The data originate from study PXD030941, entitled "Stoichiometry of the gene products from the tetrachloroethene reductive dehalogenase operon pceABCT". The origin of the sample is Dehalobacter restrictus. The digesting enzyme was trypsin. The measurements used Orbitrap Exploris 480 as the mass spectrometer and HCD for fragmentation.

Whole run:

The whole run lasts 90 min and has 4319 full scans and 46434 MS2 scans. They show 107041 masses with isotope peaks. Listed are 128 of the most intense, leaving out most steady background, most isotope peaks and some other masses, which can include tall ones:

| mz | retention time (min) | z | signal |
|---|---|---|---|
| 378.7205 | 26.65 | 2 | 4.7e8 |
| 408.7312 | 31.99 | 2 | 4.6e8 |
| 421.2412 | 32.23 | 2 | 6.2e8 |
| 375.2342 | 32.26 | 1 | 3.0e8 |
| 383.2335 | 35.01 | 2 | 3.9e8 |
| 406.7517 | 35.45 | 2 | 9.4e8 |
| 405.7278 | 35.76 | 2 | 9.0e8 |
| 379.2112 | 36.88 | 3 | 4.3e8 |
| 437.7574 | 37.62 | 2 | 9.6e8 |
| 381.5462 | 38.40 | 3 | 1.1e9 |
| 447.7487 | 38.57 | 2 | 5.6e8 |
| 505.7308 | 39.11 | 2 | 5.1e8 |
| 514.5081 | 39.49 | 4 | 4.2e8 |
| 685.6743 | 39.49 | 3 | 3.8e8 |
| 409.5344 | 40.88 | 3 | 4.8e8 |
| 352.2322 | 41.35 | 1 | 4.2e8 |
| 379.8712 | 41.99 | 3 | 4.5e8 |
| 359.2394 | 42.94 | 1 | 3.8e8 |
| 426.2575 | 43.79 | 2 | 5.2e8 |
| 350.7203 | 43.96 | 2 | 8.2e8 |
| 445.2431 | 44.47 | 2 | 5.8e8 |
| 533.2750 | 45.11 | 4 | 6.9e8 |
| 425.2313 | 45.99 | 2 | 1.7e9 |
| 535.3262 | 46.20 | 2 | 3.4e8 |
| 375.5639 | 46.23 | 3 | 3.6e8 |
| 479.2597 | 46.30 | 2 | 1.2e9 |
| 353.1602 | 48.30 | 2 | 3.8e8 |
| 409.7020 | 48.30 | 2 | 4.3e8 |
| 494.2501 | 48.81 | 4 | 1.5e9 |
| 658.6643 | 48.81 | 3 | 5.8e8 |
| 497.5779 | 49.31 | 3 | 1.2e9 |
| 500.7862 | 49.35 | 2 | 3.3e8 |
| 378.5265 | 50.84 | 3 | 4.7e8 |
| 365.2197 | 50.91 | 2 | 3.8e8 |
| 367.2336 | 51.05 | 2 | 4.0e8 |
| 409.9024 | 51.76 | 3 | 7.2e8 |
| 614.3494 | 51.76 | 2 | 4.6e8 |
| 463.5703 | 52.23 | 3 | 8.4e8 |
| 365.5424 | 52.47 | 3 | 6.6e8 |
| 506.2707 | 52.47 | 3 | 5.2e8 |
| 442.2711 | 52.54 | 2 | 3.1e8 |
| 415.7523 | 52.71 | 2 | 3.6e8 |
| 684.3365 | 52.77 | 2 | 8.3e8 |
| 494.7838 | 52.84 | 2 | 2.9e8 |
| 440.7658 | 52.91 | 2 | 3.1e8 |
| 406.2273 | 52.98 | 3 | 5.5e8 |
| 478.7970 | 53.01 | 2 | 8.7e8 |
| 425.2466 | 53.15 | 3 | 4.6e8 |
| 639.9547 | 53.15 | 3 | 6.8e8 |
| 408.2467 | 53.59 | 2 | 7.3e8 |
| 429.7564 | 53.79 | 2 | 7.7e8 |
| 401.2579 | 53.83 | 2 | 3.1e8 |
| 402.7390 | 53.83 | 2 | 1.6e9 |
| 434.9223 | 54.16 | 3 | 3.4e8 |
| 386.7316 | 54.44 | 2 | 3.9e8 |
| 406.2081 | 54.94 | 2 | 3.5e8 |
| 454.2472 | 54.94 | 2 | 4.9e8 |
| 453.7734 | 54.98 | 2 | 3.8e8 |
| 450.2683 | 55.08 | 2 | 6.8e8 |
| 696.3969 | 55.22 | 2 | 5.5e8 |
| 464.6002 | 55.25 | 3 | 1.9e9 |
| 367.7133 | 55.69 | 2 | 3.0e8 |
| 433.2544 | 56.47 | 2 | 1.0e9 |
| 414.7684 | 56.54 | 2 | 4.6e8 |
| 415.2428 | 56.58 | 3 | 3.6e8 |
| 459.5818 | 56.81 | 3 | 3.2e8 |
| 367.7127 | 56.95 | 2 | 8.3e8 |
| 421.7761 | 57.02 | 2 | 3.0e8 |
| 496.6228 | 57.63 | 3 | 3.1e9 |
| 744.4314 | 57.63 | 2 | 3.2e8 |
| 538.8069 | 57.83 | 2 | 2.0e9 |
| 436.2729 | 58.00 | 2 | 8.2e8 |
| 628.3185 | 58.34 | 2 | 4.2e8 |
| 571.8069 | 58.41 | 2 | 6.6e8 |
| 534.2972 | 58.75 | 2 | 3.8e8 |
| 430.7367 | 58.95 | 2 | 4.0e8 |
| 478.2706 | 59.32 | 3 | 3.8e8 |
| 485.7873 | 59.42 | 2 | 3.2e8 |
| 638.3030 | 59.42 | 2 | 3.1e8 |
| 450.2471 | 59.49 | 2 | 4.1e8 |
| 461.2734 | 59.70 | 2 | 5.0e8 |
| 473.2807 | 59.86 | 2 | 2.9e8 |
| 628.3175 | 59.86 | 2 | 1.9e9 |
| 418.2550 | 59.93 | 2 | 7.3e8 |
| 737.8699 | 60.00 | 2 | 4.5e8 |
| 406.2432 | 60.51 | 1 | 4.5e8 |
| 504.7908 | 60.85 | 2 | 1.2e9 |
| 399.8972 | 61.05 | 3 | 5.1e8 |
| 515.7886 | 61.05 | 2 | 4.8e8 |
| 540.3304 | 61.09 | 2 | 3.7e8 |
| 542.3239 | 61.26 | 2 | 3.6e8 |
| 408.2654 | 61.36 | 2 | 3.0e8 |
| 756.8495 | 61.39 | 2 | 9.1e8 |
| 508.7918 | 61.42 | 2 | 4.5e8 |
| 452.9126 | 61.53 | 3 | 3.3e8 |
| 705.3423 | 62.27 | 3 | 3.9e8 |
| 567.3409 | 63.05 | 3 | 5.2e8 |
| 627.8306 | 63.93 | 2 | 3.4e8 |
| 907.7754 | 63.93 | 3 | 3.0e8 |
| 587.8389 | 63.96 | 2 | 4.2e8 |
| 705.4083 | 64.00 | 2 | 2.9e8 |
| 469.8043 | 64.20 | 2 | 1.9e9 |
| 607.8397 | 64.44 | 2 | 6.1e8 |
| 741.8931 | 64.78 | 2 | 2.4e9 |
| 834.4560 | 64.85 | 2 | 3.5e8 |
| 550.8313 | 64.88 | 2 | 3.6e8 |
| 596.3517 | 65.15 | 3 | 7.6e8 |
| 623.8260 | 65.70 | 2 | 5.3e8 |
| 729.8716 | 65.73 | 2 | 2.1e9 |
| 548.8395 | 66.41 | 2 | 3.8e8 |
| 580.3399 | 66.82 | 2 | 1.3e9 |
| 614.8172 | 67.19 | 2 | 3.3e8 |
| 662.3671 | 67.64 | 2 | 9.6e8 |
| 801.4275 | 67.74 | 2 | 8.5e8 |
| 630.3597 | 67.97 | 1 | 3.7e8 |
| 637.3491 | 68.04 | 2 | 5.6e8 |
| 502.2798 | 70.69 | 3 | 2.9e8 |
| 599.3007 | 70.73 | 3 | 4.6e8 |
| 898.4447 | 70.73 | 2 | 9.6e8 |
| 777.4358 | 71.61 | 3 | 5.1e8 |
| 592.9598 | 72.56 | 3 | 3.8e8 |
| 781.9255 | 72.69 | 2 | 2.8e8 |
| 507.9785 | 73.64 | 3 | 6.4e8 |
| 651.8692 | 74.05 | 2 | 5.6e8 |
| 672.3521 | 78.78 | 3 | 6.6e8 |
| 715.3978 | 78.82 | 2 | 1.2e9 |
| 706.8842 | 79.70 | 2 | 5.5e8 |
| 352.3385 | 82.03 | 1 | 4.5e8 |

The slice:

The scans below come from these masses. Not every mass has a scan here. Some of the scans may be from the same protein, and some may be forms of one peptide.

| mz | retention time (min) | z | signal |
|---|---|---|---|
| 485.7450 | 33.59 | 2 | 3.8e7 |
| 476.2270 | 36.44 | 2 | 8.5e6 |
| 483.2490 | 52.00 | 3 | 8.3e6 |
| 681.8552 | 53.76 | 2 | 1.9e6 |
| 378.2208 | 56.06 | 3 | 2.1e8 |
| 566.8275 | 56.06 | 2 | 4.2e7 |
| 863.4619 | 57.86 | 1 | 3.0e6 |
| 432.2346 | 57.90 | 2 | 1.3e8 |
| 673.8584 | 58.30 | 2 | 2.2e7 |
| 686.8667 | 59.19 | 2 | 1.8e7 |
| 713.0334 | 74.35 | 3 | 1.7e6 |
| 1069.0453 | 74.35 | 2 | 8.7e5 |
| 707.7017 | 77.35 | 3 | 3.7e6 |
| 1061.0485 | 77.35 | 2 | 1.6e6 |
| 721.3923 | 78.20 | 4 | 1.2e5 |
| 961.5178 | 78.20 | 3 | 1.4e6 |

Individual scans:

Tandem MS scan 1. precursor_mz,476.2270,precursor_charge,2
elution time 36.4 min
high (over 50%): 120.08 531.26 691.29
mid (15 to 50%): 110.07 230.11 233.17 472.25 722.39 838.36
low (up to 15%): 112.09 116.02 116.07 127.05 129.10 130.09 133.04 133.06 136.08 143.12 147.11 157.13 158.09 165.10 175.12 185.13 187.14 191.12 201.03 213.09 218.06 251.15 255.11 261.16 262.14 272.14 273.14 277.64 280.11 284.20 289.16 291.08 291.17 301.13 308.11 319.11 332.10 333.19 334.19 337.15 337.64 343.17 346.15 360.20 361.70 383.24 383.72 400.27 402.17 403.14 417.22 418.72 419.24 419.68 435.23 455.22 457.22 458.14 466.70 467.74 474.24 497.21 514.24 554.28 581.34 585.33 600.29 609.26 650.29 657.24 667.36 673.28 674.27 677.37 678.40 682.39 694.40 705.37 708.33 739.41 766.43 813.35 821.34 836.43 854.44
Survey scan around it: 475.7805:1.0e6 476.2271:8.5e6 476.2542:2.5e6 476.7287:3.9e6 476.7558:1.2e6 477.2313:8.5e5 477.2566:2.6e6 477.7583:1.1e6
Match: IFC(cam)GNANR (confidence 99%)
Fragment ions: 112.09 (imm. R-NH3); 120.08 (imm. F); 133.04 (imm. C(cam)); 158.09 (y1-NH3); 175.12 (y1); 218.06 (int C(cam)G); 233.17 (a2); 261.16 (b2); 272.14 (y2-NH3); 280.11 (int FC(cam)-CO); 289.16 (y2); 308.11 (int FC(cam)); 332.10 (int C(cam)GN); 337.64 (y6-NH3++); 343.17 (y3-NH3); 346.15 (y6++); 360.20 (y3); 403.14 (int C(cam)GNA); 419.68 (y7++); 457.22 (y4-NH3); 474.24 (y4); 514.24 (y5-NH3); 531.26 (y5); 674.27 (y6-NH3); 691.29 (y6); 821.34 (y7-NH3); 838.36 (y7)
Probable co-eluting peptide: LAVIHQNR/2 at m/z 475.78, with 185.13 (b2); 284.20 (b3); 417.22 (y3); 554.28 (y4); 667.36 (y5); 766.43 (y6)

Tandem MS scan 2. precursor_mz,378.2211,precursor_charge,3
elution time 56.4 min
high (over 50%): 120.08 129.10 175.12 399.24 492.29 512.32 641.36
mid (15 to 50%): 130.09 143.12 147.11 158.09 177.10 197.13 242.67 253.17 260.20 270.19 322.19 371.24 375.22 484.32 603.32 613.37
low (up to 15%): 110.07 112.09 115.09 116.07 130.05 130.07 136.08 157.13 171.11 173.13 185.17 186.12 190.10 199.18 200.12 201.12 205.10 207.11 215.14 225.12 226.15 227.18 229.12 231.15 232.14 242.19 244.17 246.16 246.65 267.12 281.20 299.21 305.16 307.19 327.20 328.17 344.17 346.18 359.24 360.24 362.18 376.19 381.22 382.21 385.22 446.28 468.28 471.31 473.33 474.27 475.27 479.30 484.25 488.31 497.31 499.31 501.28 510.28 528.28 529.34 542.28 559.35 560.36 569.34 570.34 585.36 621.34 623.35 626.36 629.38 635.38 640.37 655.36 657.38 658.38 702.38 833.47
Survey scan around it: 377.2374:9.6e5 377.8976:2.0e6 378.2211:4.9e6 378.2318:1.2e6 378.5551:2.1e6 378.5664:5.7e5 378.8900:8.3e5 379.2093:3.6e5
Match: LRELELGFR (confidence 99%)
Fragment ions: 112.09 (imm. R-NH3); 120.08 (imm. F); 143.12 (int LG-CO); 158.09 (y1-NH3); 171.11 (int LG); 175.12 (y1); 177.10 (int GF-CO); 200.12 (b3++); 205.10 (int GF); 246.65 (y4++); 253.17 (b2-NH3); 270.19 (b2); 305.16 (y2-NH3); 322.19 (y2); 362.18 (y3-NH3); 371.24 (a3); 381.22 (b3-H2O); 382.21 (b3-NH3); 399.24 (b3); 475.27 (y4-NH3); 484.32 (a4); 492.29 (y4); 501.28 (y8-H2O++); 512.32 (b4); 528.28 (int RELE); 603.32 (y5-H2O); 613.37 (a5); 621.34 (y5); 623.35 (b5-H2O); 641.36 (b5)

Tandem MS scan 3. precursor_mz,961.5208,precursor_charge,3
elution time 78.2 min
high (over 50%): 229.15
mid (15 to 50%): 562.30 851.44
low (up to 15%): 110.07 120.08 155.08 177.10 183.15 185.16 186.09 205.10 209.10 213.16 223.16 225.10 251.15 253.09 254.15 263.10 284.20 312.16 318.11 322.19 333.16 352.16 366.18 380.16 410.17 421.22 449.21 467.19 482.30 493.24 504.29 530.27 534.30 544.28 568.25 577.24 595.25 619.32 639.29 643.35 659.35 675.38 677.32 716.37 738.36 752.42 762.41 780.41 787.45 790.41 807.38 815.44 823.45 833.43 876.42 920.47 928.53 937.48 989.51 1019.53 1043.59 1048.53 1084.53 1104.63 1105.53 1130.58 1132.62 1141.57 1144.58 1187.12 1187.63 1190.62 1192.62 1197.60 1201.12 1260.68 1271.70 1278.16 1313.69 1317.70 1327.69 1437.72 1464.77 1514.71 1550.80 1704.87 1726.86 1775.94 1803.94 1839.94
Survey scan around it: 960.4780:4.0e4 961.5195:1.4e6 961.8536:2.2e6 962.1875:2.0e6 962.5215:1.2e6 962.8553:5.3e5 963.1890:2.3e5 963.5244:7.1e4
Match: LVAMDLHAPAIQGFFDIPVDHLPGVPI (confidence 90%)
Fragment ions: 110.07 (imm. H); 120.08 (imm. F); 155.08 (int PG); 177.10 (int GF-CO); 185.16 (a2); 186.09 (int QG); 205.10 (int GF); 209.10 (int HA); 213.16 (b2); 223.16 (int LH-CO); 225.10 (int DH-CO); 229.15 (y2); 251.15 (int LH); 253.09 (int DH); 254.15 (int PGV); 263.10 (int FD); 284.20 (b3); 312.16 (int PVD); 318.11 (int AMD); 322.19 (int LHA); 333.16 (int QGF); 352.16 (int GFF); 366.18 (int DLH); 410.17 (int FFD); 449.21 (int PVDH); 467.19 (int GFFD); 482.30 (y5); 530.27 (b5); 562.30 (int PVDHL); 643.35 (b6); 659.35 (b13++); 752.42 (a7); 780.41 (b7); 823.45 (a8); 833.43 (b8-H2O); 851.44 (b8); 928.53 (y9-H2O); 1019.53 (b10); 1043.59 (y10); 1104.63 (a11); 1132.62 (b11); 1144.58 (b21++); 1192.62 (b22-NH3++); 1201.12 (b22++); 1260.68 (b12); 1271.70 (y12); 1278.16 (b24++); 1317.70 (b13); 1327.69 (b25++); 1464.77 (b14); 1726.86 (b16); 1839.94 (b17)

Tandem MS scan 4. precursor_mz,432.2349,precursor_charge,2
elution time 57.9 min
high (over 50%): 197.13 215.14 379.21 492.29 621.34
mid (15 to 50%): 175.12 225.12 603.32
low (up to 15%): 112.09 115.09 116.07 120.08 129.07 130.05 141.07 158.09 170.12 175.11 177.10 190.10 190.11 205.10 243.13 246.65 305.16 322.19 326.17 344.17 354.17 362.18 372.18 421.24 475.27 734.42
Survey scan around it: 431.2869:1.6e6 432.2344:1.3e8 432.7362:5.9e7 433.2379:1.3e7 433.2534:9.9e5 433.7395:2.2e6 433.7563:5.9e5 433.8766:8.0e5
Compared with scan 2, this peptide measures about 269.19 Da lighter. Recurring here: scan 2's y1, y2, y4, y4++ and y5. Shifted by that mass: that scan's b4 to 243.13 (b2 here), b5 to 372.18 (b3 here).
Match: ELELGFR (confidence 99%)
Fragment ions: 112.09 (imm. R-NH3); 120.08 (imm. F); 158.09 (y1-NH3); 175.12 (y1); 177.10 (int GF-CO); 205.10 (int GF); 215.14 (a2); 225.12 (b2-H2O); 243.13 (b2); 246.65 (y4++); 305.16 (y2-NH3); 322.19 (y2); 354.17 (b3-H2O); 362.18 (y3-NH3); 372.18 (b3); 379.21 (y3); 475.27 (y4-NH3); 492.29 (y4); 603.32 (y5-H2O); 621.34 (y5); 734.42 (y6)

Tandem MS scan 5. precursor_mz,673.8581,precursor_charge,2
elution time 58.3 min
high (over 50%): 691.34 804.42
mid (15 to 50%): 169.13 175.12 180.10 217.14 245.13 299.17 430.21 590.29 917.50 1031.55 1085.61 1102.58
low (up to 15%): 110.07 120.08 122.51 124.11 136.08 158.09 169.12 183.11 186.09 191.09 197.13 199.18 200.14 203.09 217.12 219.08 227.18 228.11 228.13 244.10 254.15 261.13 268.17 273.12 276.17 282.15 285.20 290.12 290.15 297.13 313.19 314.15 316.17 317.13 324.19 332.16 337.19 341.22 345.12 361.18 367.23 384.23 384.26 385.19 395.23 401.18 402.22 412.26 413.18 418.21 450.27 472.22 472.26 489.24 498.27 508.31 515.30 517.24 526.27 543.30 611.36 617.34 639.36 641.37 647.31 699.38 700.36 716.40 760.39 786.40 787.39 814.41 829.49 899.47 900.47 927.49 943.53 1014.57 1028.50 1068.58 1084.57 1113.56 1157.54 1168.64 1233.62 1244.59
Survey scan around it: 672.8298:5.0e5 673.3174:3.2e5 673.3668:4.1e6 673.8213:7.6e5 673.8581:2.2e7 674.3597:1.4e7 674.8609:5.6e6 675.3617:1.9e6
Match: LMANLITTAGADR (confidence 99%)
Fragment ions: 158.09 (y1-NH3); 175.12 (y1); 186.09 (int AN); 199.18 (int LI-CO); 200.14 (int NL-CO); 203.09 (int MA); 217.14 (a2); 227.18 (int LI); 228.13 (int NL); 245.13 (b2); 273.12 (y2-NH3); 290.15 (y2); 299.17 (int ANL); 316.17 (b3); 317.13 (int MAN); 341.22 (int NLI); 361.18 (y3); 401.18 (y4-NH3); 402.22 (a4); 412.26 (int ANLI); 413.18 (b4-NH3); 418.21 (y4); 430.21 (b4); 472.22 (y5-NH3); 489.24 (y5); 515.30 (a5); 526.27 (b5-NH3); 543.30 (b5); 590.29 (y6); 639.36 (b6-NH3); 691.34 (y7); 787.39 (y8-NH3); 804.42 (y8); 900.47 (y9-NH3); 917.50 (y9); 1031.55 (y10); 1084.57 (y11-H2O); 1102.58 (y11); 1233.62 (y12)
Probable co-eluting peptide: IM(ox)AANLVNNLTR/2 at m/z 673.37, with 261.13 (b2); 276.17 (y2); 332.16 (b3); 517.24 (b5); 617.34 (y5); 716.40 (y6); 829.49 (y7); 943.53 (y8); 1014.57 (y9); 1085.61 (y10)

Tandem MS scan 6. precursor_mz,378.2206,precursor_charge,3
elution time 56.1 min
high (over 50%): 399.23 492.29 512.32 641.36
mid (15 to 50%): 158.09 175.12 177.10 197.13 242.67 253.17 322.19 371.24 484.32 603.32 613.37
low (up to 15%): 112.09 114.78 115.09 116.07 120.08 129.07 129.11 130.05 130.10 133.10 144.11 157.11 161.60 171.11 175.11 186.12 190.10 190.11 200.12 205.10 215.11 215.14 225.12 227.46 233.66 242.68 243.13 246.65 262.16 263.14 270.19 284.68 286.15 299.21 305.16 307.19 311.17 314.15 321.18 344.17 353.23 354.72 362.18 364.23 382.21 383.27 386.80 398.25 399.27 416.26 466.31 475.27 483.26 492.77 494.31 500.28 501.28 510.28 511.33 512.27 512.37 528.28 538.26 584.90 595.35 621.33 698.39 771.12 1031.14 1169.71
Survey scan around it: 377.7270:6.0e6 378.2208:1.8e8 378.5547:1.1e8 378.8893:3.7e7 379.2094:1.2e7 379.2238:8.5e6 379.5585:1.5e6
The same precursor as scan 2 and at about the same time. The peaks in common include scan 2's b3++, b4, b5, y1, y2, y4, y4++ and y5.
Match: LRELELGFR (confidence 99%)
Fragment ions: 112.09 (imm. R-NH3); 120.08 (imm. F); 129.11 (imm. R); 157.11 (y1-H2O); 158.09 (y1-NH3); 161.60 (y2++); 171.11 (int LG); 175.12 (y1); 177.10 (int GF-CO); 190.11 (y3++); 200.12 (b3++); 205.10 (int GF); 215.14 (int EL-CO); 225.12 (int EL-H2O); 243.13 (int EL); 246.65 (y4++); 253.17 (b2-NH3); 270.19 (b2); 286.15 (int RE); 305.16 (y2-NH3); 311.17 (y5++); 321.18 (b5++); 322.19 (y2); 362.18 (y3-NH3); 371.24 (a3); 382.21 (b3-NH3); 399.23 (b3); 475.27 (y4-NH3); 484.32 (a4); 492.29 (y4); 494.31 (b4-H2O); 501.28 (y8-H2O++); 512.32 (b4); 528.28 (int RELE); 603.32 (y5-H2O); 613.37 (a5); 621.33 (y5); 641.36 (b5)

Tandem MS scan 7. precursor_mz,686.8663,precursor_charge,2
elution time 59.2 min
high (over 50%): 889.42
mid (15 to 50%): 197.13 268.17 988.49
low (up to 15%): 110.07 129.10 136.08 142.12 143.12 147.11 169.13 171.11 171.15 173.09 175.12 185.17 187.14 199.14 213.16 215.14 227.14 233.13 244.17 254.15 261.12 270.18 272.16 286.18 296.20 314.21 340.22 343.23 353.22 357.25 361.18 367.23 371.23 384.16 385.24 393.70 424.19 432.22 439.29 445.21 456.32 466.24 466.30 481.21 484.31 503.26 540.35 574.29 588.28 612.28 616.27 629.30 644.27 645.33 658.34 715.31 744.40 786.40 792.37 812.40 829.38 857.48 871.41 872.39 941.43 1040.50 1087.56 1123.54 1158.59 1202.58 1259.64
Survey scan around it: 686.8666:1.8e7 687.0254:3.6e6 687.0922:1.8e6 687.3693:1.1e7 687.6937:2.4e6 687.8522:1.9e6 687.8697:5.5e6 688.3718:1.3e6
Match: ITAVVPYYGYAR (confidence 99%)
Fragment ions: 136.08 (imm. Y); 143.12 (int AV-CO); 171.11 (int AV); 171.15 (int VV-CO); 173.09 (int TA); 175.12 (y1); 187.14 (a2); 197.13 (b2-H2O); 199.14 (int VV); 215.14 (b2); 233.13 (int PY-CO); 254.15 (int TAV-H2O); 261.12 (int PY); 268.17 (b3-H2O); 270.18 (int AVV); 272.16 (int TAV); 286.18 (b3); 296.20 (int VVP); 357.25 (a4); 367.23 (b4-H2O); 371.23 (int TAVV); 384.16 (int YYG); 385.24 (b4); 424.19 (int PYY); 445.21 (y7++); 456.32 (a5); 466.24 (y4); 466.30 (b5-H2O); 481.21 (int PYYG); 484.31 (b5); 612.28 (y5-NH3); 629.30 (y5); 644.27 (int PYYGY); 715.31 (int PYYGYA); 792.37 (y6); 872.39 (y7-NH3); 889.42 (y7); 988.49 (y8); 1087.56 (y9); 1158.59 (y10); 1259.64 (y11)
Probable co-eluting peptide: KLQGIGC(cam)TTENLVAAAAGER/3 at m/z 687.03, with 361.18 (y3); 432.22 (y4); 503.26 (y5); 540.35 (b5); 574.29 (y6); 645.33 (y7); 744.40 (y8); 857.48 (y9); 1202.58 (b11)

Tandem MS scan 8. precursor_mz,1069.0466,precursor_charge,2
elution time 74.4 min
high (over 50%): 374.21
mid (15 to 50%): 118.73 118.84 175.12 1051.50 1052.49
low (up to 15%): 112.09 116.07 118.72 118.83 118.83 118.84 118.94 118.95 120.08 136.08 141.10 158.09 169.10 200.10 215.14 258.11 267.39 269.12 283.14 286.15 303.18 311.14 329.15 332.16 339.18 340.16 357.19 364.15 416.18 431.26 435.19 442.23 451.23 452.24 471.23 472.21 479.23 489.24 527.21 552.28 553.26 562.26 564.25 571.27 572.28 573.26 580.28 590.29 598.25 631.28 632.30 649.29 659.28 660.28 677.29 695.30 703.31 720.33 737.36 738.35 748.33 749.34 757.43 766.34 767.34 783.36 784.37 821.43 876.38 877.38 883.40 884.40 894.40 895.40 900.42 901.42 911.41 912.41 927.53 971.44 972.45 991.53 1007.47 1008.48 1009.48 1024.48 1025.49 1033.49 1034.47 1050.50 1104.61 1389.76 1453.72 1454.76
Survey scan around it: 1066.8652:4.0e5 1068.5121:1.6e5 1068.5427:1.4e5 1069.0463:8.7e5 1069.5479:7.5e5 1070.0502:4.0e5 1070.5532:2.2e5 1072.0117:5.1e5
Match: ELAQEIADYLGISM(ox)GVANVK (confidence 90%)
Fragment ions: 136.08 (imm. Y); 215.14 (a2); 431.26 (y4); 442.23 (b4); 553.26 (b5-H2O); 571.27 (b5); 821.43 (y8); 927.53 (y10-CH4SO); 991.53 (y10); 1033.49 (b9); 1104.61 (y11); 1453.72 (y14)

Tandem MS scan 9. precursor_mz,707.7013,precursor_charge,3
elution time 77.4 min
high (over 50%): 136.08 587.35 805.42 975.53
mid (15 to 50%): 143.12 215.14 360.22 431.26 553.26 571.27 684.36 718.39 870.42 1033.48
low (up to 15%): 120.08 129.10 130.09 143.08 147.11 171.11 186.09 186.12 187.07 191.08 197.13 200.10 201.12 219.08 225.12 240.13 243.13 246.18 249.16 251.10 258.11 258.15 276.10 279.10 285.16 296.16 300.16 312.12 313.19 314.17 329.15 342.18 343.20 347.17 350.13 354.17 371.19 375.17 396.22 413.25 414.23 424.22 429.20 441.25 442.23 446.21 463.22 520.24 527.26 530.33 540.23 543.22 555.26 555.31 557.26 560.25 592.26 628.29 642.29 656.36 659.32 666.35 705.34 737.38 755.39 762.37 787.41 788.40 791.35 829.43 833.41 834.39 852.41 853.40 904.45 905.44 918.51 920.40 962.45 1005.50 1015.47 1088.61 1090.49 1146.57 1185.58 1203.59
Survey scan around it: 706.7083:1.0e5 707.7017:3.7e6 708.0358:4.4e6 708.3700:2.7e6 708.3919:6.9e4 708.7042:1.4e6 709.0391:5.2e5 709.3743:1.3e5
Relative to scan 8, this peptide measures about 16.00 Da lighter. The peaks in common include scan 8's b4, b5, b9 and y4. Shifted by that mass: that scan's y8 to 805.42, y10 to 975.53, y11 to 1088.61.
Match: ELAQEIADYLGISMGVANVK (confidence 99%)
Fragment ions: 129.10 (y1-H2O); 130.09 (y1-NH3); 136.08 (imm. Y); 143.12 (int LG-CO); 147.11 (y1); 171.11 (int LG); 186.09 (int AN); 187.07 (int AD); 191.08 (int SM-CO); 200.10 (int AQ); 201.12 (int IS); 215.14 (a2); 219.08 (int SM); 225.12 (b2-H2O); 240.13 (int GIS-H2O); 243.13 (b2); 246.18 (y2); 251.10 (int DY-CO); 258.11 (int QE); 258.15 (int GIS); 276.10 (int SMG); 279.10 (int DY); 285.16 (int VAN); 296.16 (b3-H2O); 300.16 (int IAD); 313.19 (int LAQ); 314.17 (b3); 329.15 (int AQE); 342.18 (int GVAN); 343.20 (y3-NH3); 350.13 (int ADY); 360.22 (y3); 371.19 (int QEI); 375.17 (int SMGV); 413.25 (y4-H2O); 414.23 (y4-NH3); 424.22 (b4-H2O); 429.20 (int EIAD); 431.26 (y4); 442.23 (b4); 463.22 (int IADY); 530.33 (y5); 553.26 (b5-H2O); 571.27 (b5); 587.35 (y6); 656.36 (a6); 666.35 (b6-H2O); 684.36 (b6); 718.39 (y7); 737.38 (b7-H2O); 755.39 (b7); 787.41 (y8-H2O); 788.40 (y8-NH3); 805.42 (y8); 852.41 (b8-H2O); 870.42 (b8); 918.51 (y9); 975.53 (y10); 1015.47 (b9-H2O); 1033.48 (b9); 1088.61 (y11); 1146.57 (b10); 1185.58 (b11-H2O); 1203.59 (b11)

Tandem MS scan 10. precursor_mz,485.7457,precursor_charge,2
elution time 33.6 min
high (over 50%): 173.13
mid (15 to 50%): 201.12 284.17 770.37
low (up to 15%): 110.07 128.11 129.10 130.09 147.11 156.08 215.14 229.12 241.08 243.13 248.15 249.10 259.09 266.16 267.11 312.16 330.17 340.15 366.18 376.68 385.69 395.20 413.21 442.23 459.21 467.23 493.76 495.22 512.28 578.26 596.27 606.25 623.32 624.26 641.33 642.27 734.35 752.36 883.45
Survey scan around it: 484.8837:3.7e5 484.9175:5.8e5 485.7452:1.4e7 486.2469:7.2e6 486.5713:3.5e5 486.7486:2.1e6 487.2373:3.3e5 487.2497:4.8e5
Match: SLEEVEHK (confidence 99%)
Fragment ions: 110.07 (imm. H); 129.10 (y1-H2O); 130.09 (y1-NH3); 147.11 (y1); 173.13 (a2); 201.12 (b2); 215.14 (int LE-CO); 229.12 (int EV); 241.08 (int EE-H2O); 243.13 (int LE); 249.10 (int EH-H2O); 259.09 (int EE); 266.16 (y2-H2O); 267.11 (int EH); 284.17 (y2); 312.16 (b3-H2O); 330.17 (b3); 366.18 (int VEH); 376.68 (y6-H2O++); 385.69 (y6++); 395.20 (y3-H2O); 413.21 (y3); 442.23 (y7++); 459.21 (b4); 495.22 (int EVEH); 512.28 (y4); 623.32 (y5-H2O); 641.33 (y5); 752.36 (y6-H2O); 770.37 (y6); 883.45 (y7)

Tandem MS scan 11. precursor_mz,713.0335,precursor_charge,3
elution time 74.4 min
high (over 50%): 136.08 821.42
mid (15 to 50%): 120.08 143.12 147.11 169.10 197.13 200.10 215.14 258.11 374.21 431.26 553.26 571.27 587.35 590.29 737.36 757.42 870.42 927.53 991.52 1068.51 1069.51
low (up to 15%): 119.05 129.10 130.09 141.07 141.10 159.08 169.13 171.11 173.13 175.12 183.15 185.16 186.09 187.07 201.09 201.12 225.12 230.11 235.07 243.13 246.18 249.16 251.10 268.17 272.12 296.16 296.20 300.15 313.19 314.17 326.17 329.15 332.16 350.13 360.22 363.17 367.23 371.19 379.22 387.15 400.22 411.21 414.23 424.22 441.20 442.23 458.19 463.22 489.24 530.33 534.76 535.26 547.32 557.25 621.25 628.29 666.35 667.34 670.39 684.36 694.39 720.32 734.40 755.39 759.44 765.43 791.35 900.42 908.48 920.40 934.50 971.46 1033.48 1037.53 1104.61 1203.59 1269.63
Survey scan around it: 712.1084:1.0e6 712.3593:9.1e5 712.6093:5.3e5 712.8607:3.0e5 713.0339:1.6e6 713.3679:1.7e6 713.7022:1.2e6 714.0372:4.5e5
The same neutral mass as scan 8, in a different charge state and at about the same time. Recurring here: that scan's b4, b5, b9, y4, y8, y10 and y11.
Match: ELAQEIADYLGISM(ox)GVANVK (confidence 99%)
Fragment ions: 129.10 (y1-H2O); 130.09 (y1-NH3); 136.08 (imm. Y); 143.12 (int LG-CO); 147.11 (y1); 171.11 (int LG); 173.13 (int IS-CO); 186.09 (int AN); 200.10 (int AQ); 201.12 (int IS); 215.14 (a2); 225.12 (b2-H2O); 235.07 (int SM(ox)); 243.13 (b2); 246.18 (y2); 296.16 (b3-H2O); 300.15 (int IAD); 313.19 (int LAQ); 314.17 (b3); 329.15 (int AQE); 350.13 (int ADY); 360.22 (y3); 371.19 (int QEI); 379.22 (y8-CH4SO++); 411.21 (y8++); 414.23 (y4-NH3); 424.22 (b4-H2O); 431.26 (y4); 442.23 (b4); 463.22 (int IADY); 530.33 (y5); 553.26 (b5-H2O); 571.27 (b5); 587.35 (y6); 666.35 (b6-H2O); 670.39 (y7-CH4SO); 684.36 (b6); 755.39 (b7); 757.42 (y8-CH4SO); 821.42 (y8); 870.42 (b8); 927.53 (y10-CH4SO); 934.50 (y9); 991.52 (y10); 1033.48 (b9); 1104.61 (y11); 1203.59 (b11)
Probable co-eluting peptide: ADAEAYLGSSVTQAVITVPAYFTDAQR/4 at m/z 711.86, with 175.12 (y1); 187.07 (b2); 258.11 (b3); 374.21 (y3); 387.15 (b4); 458.19 (b5); 489.24 (y4); 590.29 (y5); 621.25 (b6); 737.36 (y6); 791.35 (b8); 900.42 (y7); 971.46 (y8); 1068.51 (y9)

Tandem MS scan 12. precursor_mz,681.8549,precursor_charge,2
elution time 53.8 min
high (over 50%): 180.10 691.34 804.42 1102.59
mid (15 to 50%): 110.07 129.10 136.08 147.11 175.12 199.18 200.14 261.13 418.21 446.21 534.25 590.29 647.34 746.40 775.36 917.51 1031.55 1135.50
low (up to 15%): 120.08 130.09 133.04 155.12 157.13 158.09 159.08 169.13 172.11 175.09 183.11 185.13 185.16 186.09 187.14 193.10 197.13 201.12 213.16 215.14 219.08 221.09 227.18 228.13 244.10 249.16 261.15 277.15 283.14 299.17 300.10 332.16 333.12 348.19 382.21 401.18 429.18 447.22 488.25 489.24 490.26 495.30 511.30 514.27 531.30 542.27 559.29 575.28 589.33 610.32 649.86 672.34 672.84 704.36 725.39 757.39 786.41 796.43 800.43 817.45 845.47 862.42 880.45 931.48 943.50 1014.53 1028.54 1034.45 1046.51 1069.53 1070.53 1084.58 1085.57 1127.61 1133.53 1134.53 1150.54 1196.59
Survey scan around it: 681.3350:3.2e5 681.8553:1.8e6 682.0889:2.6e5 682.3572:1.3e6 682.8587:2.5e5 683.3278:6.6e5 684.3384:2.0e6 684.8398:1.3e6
Against scan 5, this peptide measures about 15.99 Da heavier. Shared peaks include scan 5's y4, y5, y6, y7, y8, y9, y10 and y11. Shifted by that mass: scan 5's b2 to 261.13, b3 to 332.16, b4 to 446.21, b5 to 559.29.
Match: LM(ox)ANLITTAGADR (confidence 99%)
Fragment ions: 158.09 (y1-NH3); 175.12 (y1); 186.09 (int AN); 187.14 (int IT-CO); 197.13 (b2-CH4SO); 199.18 (int LI-CO); 200.14 (int NL-CO); 215.14 (int IT); 219.08 (int M(ox)A); 227.18 (int LI); 228.13 (int NL); 261.13 (b2); 299.17 (int ANL); 332.16 (b3); 333.12 (int M(ox)AN); 382.21 (b4-CH4SO); 401.18 (y4-NH3); 418.21 (y4); 429.18 (b4-NH3); 446.21 (b4); 489.24 (y5); 495.30 (b5-CH4SO); 531.30 (a5); 542.27 (b5-NH3); 559.29 (b5); 590.29 (y6); 649.86 (parent-CH4SO++); 691.34 (y7); 786.41 (y8-H2O); 804.42 (y8); 917.51 (y9); 1014.53 (y10-NH3); 1031.55 (y10); 1084.58 (y11-H2O); 1085.57 (y11-NH3); 1102.59 (y11)

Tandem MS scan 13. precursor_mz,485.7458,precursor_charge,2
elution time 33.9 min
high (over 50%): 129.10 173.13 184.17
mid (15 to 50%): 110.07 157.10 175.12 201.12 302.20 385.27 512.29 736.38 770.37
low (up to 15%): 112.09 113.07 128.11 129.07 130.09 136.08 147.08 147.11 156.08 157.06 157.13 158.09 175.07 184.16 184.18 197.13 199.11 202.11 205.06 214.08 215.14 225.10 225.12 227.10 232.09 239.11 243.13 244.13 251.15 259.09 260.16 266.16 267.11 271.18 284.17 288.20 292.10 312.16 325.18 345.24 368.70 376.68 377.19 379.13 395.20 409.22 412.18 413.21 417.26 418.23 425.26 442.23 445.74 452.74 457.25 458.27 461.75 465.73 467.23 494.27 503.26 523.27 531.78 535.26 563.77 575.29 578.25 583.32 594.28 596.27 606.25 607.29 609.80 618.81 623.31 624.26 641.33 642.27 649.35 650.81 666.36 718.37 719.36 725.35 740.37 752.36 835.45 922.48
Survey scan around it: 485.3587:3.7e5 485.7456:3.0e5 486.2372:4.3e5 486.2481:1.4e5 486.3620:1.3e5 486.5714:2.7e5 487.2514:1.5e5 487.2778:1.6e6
The same precursor as scan 10 and at about the same time. Shared peaks include scan 10's b2, y1, y2, y3, y5, y6 and y7++.
Match: SLEEVEHK (confidence 99%)
Fragment ions: 110.07 (imm. H); 129.10 (y1-H2O); 130.09 (y1-NH3); 147.11 (y1); 173.13 (a2); 201.12 (b2); 266.16 (y2-H2O); 284.17 (y2); 312.16 (b3-H2O); 376.68 (y6-H2O++); 395.20 (y3-H2O); 413.21 (y3); 442.23 (y7++); 623.31 (y5-H2O); 641.33 (y5); 752.36 (y6-H2O); 770.37 (y6)
Probable co-eluting peptide: GVSSGM(ox)SVSHSHIR/3 at m/z 486.24, with 157.10 (b2); 175.12 (y1); 244.13 (b3); 288.20 (y2); 425.26 (y3); 512.29 (y4); 649.35 (y5); 736.38 (y6); 835.45 (y7); 922.48 (y8)

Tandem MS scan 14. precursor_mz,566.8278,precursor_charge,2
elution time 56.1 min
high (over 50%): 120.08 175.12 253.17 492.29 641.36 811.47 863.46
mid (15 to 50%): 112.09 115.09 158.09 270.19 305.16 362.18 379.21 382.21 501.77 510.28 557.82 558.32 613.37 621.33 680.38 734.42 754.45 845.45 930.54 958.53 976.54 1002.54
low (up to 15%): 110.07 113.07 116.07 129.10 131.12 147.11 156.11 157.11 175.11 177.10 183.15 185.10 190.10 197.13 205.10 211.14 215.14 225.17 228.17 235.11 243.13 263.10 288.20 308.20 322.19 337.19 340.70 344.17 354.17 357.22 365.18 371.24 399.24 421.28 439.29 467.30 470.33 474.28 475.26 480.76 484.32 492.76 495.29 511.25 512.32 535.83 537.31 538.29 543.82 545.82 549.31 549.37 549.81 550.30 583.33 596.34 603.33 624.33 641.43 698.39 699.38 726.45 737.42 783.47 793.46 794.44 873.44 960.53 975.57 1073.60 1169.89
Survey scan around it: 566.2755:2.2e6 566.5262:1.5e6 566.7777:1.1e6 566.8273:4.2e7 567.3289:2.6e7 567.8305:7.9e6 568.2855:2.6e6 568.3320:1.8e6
Same neutral mass as scan 2, in a different charge state and at about the same time. Recurring here: scan 2's b2, b3, b4, b5, y1, y2, y4 and y5.
Match: LRELELGFR (confidence 99%)
Fragment ions: 112.09 (imm. R-NH3); 120.08 (imm. F); 157.11 (y1-H2O); 158.09 (y1-NH3); 175.12 (y1); 177.10 (int GF-CO); 205.10 (int GF); 215.14 (int EL-CO); 243.13 (int EL); 253.17 (b2-NH3); 270.19 (b2); 305.16 (y2-NH3); 322.19 (y2); 362.18 (y3-NH3); 371.24 (a3); 379.21 (y3); 382.21 (b3-NH3); 399.24 (b3); 474.28 (y4-H2O); 475.26 (y4-NH3); 484.32 (a4); 492.29 (y4); 495.29 (b4-NH3); 501.77 (y8-NH3++); 510.28 (y8++); 512.32 (b4); 557.82 (parent-H2O++); 558.32 (parent-NH3++); 603.33 (y5-H2O); 613.37 (a5); 621.33 (y5); 624.33 (b5-NH3); 641.36 (b5); 726.45 (a6); 734.42 (y6); 737.42 (b6-NH3); 754.45 (b6); 783.47 (a7); 793.46 (b7-H2O); 794.44 (b7-NH3); 811.47 (b7); 845.45 (y7-H2O); 863.46 (y7); 930.54 (a8); 958.53 (b8); 1002.54 (y8-NH3)

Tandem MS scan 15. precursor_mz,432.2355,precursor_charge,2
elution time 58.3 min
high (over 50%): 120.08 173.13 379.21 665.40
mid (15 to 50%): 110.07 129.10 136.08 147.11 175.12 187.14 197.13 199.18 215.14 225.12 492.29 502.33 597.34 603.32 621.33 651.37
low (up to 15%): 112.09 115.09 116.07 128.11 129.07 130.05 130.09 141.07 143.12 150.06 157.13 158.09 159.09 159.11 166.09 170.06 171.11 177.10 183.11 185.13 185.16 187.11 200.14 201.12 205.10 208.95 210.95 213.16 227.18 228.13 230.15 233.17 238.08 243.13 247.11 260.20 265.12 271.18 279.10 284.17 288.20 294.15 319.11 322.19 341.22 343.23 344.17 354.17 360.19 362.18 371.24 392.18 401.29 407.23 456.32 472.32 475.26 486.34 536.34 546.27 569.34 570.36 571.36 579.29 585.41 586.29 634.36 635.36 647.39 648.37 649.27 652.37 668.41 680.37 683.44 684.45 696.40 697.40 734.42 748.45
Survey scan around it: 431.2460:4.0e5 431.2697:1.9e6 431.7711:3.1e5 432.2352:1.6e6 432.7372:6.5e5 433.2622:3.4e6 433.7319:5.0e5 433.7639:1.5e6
The same precursor as scan 4 and at about the same time. Shared peaks include scan 4's b2, y1, y2, y3, y4, y5 and y6.
Match: ELELGFR (confidence 99%)
Fragment ions: 112.09 (imm. R-NH3); 120.08 (imm. F); 158.09 (y1-NH3); 175.12 (y1); 215.14 (a2); 225.12 (b2-H2O); 243.13 (b2); 322.19 (y2); 354.17 (b3-H2O); 362.18 (y3-NH3); 379.21 (y3); 475.26 (y4-NH3); 492.29 (y4); 603.32 (y5-H2O); 621.33 (y5); 734.42 (y6)

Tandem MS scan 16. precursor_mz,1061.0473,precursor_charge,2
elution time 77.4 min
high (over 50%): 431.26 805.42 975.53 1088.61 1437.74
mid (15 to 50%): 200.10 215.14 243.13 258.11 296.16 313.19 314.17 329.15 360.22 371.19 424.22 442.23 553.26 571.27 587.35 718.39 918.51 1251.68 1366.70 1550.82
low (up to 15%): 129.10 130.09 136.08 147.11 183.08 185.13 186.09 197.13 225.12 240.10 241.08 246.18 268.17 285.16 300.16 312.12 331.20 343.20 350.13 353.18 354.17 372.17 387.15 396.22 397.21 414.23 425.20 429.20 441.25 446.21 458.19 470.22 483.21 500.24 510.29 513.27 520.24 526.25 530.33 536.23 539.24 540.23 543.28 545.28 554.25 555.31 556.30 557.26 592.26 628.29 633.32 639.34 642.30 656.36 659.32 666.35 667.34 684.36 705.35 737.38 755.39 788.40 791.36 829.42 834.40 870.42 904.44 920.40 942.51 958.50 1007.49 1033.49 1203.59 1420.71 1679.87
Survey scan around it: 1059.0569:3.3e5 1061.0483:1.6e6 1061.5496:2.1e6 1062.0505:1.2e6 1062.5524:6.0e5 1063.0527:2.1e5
The same neutral mass as scan 9, at another charge and at about the same time. Recurring here: that scan's y4, y5, y6, y7, y8, y9, y10 and y11.
Match: ELAQEIADYLGISMGVANVK (confidence 99%)
Fragment ions: 129.10 (y1-H2O); 130.09 (y1-NH3); 136.08 (imm. Y); 147.11 (y1); 185.13 (int LA); 186.09 (int AN); 200.10 (int AQ); 215.14 (a2); 225.12 (b2-H2O); 240.10 (int QE-H2O); 243.13 (b2); 246.18 (y2); 258.11 (int QE); 285.16 (int VAN); 296.16 (b3-H2O); 300.16 (int IAD); 313.19 (int LAQ); 314.17 (b3); 329.15 (int AQE); 343.20 (y3-NH3); 350.13 (int ADY); 353.18 (int QEI-H2O); 360.22 (y3); 371.19 (int QEI); 414.23 (y4-NH3); 424.22 (b4-H2O); 425.20 (b4-NH3); 429.20 (int EIAD); 431.26 (y4); 442.23 (b4); 530.33 (y5); 543.28 (a5); 553.26 (b5-H2O); 554.25 (b5-NH3); 571.27 (b5); 587.35 (y6); 656.36 (a6); 666.35 (b6-H2O); 684.36 (b6); 718.39 (y7); 737.38 (b7-H2O); 755.39 (b7); 788.40 (y8-NH3); 805.42 (y8); 870.42 (b8); 918.51 (y9); 958.50 (y10-NH3); 975.53 (y10); 1033.49 (b9); 1088.61 (y11); 1203.59 (b11); 1251.68 (y12); 1366.70 (y13); 1420.71 (y14-NH3); 1437.74 (y14); 1550.82 (y15); 1679.87 (y16)

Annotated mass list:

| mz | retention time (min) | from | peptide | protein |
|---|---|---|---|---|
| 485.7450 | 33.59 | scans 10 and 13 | SLEEVEHK | rpoA |
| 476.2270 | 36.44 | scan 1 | IFC(cam)GNANR | prs |
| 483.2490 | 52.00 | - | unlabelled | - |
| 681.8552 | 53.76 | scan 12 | LM(ox)ANLITTAGADR | prs |
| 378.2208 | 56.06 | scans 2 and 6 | LRELELGFR | rpoA |
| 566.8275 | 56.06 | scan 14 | LRELELGFR | rpoA |
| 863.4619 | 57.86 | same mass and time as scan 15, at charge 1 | ELELGFR | rpoA |
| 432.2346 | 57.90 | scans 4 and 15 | ELELGFR | rpoA |
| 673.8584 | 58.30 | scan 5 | LMANLITTAGADR | prs |
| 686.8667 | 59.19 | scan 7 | ITAVVPYYGYAR | prs |
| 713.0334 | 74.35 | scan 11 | ELAQEIADYLGISM(ox)GVANVK | prs |
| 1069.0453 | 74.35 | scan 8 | ELAQEIADYLGISM(ox)GVANVK | prs |
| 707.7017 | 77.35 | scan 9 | ELAQEIADYLGISMGVANVK | prs |
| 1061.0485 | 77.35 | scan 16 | ELAQEIADYLGISMGVANVK | prs |
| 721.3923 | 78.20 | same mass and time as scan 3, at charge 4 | LVAMDLHAPAIQGFFDIPVDHLPGVPI | prs |
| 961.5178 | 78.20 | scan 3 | LVAMDLHAPAIQGFFDIPVDHLPGVPI | prs |

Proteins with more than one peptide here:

- Scans 1, 3, 5, 7, 8, 9, 11, 12 and 16: 5 peptides of Ribose-phosphate pyrophosphokinase (prs, A0A857DGK9). These scans cover residues 8-35, 87-98 and 113-152 of its 313 residues.
- Scans 2, 4, 6, 10, 13, 14 and 15: 3 peptides of DNA-directed RNA polymerase subunit alpha (rpoA, A0A857DEH5). These scans cover residues 295-311 of its 315 residues.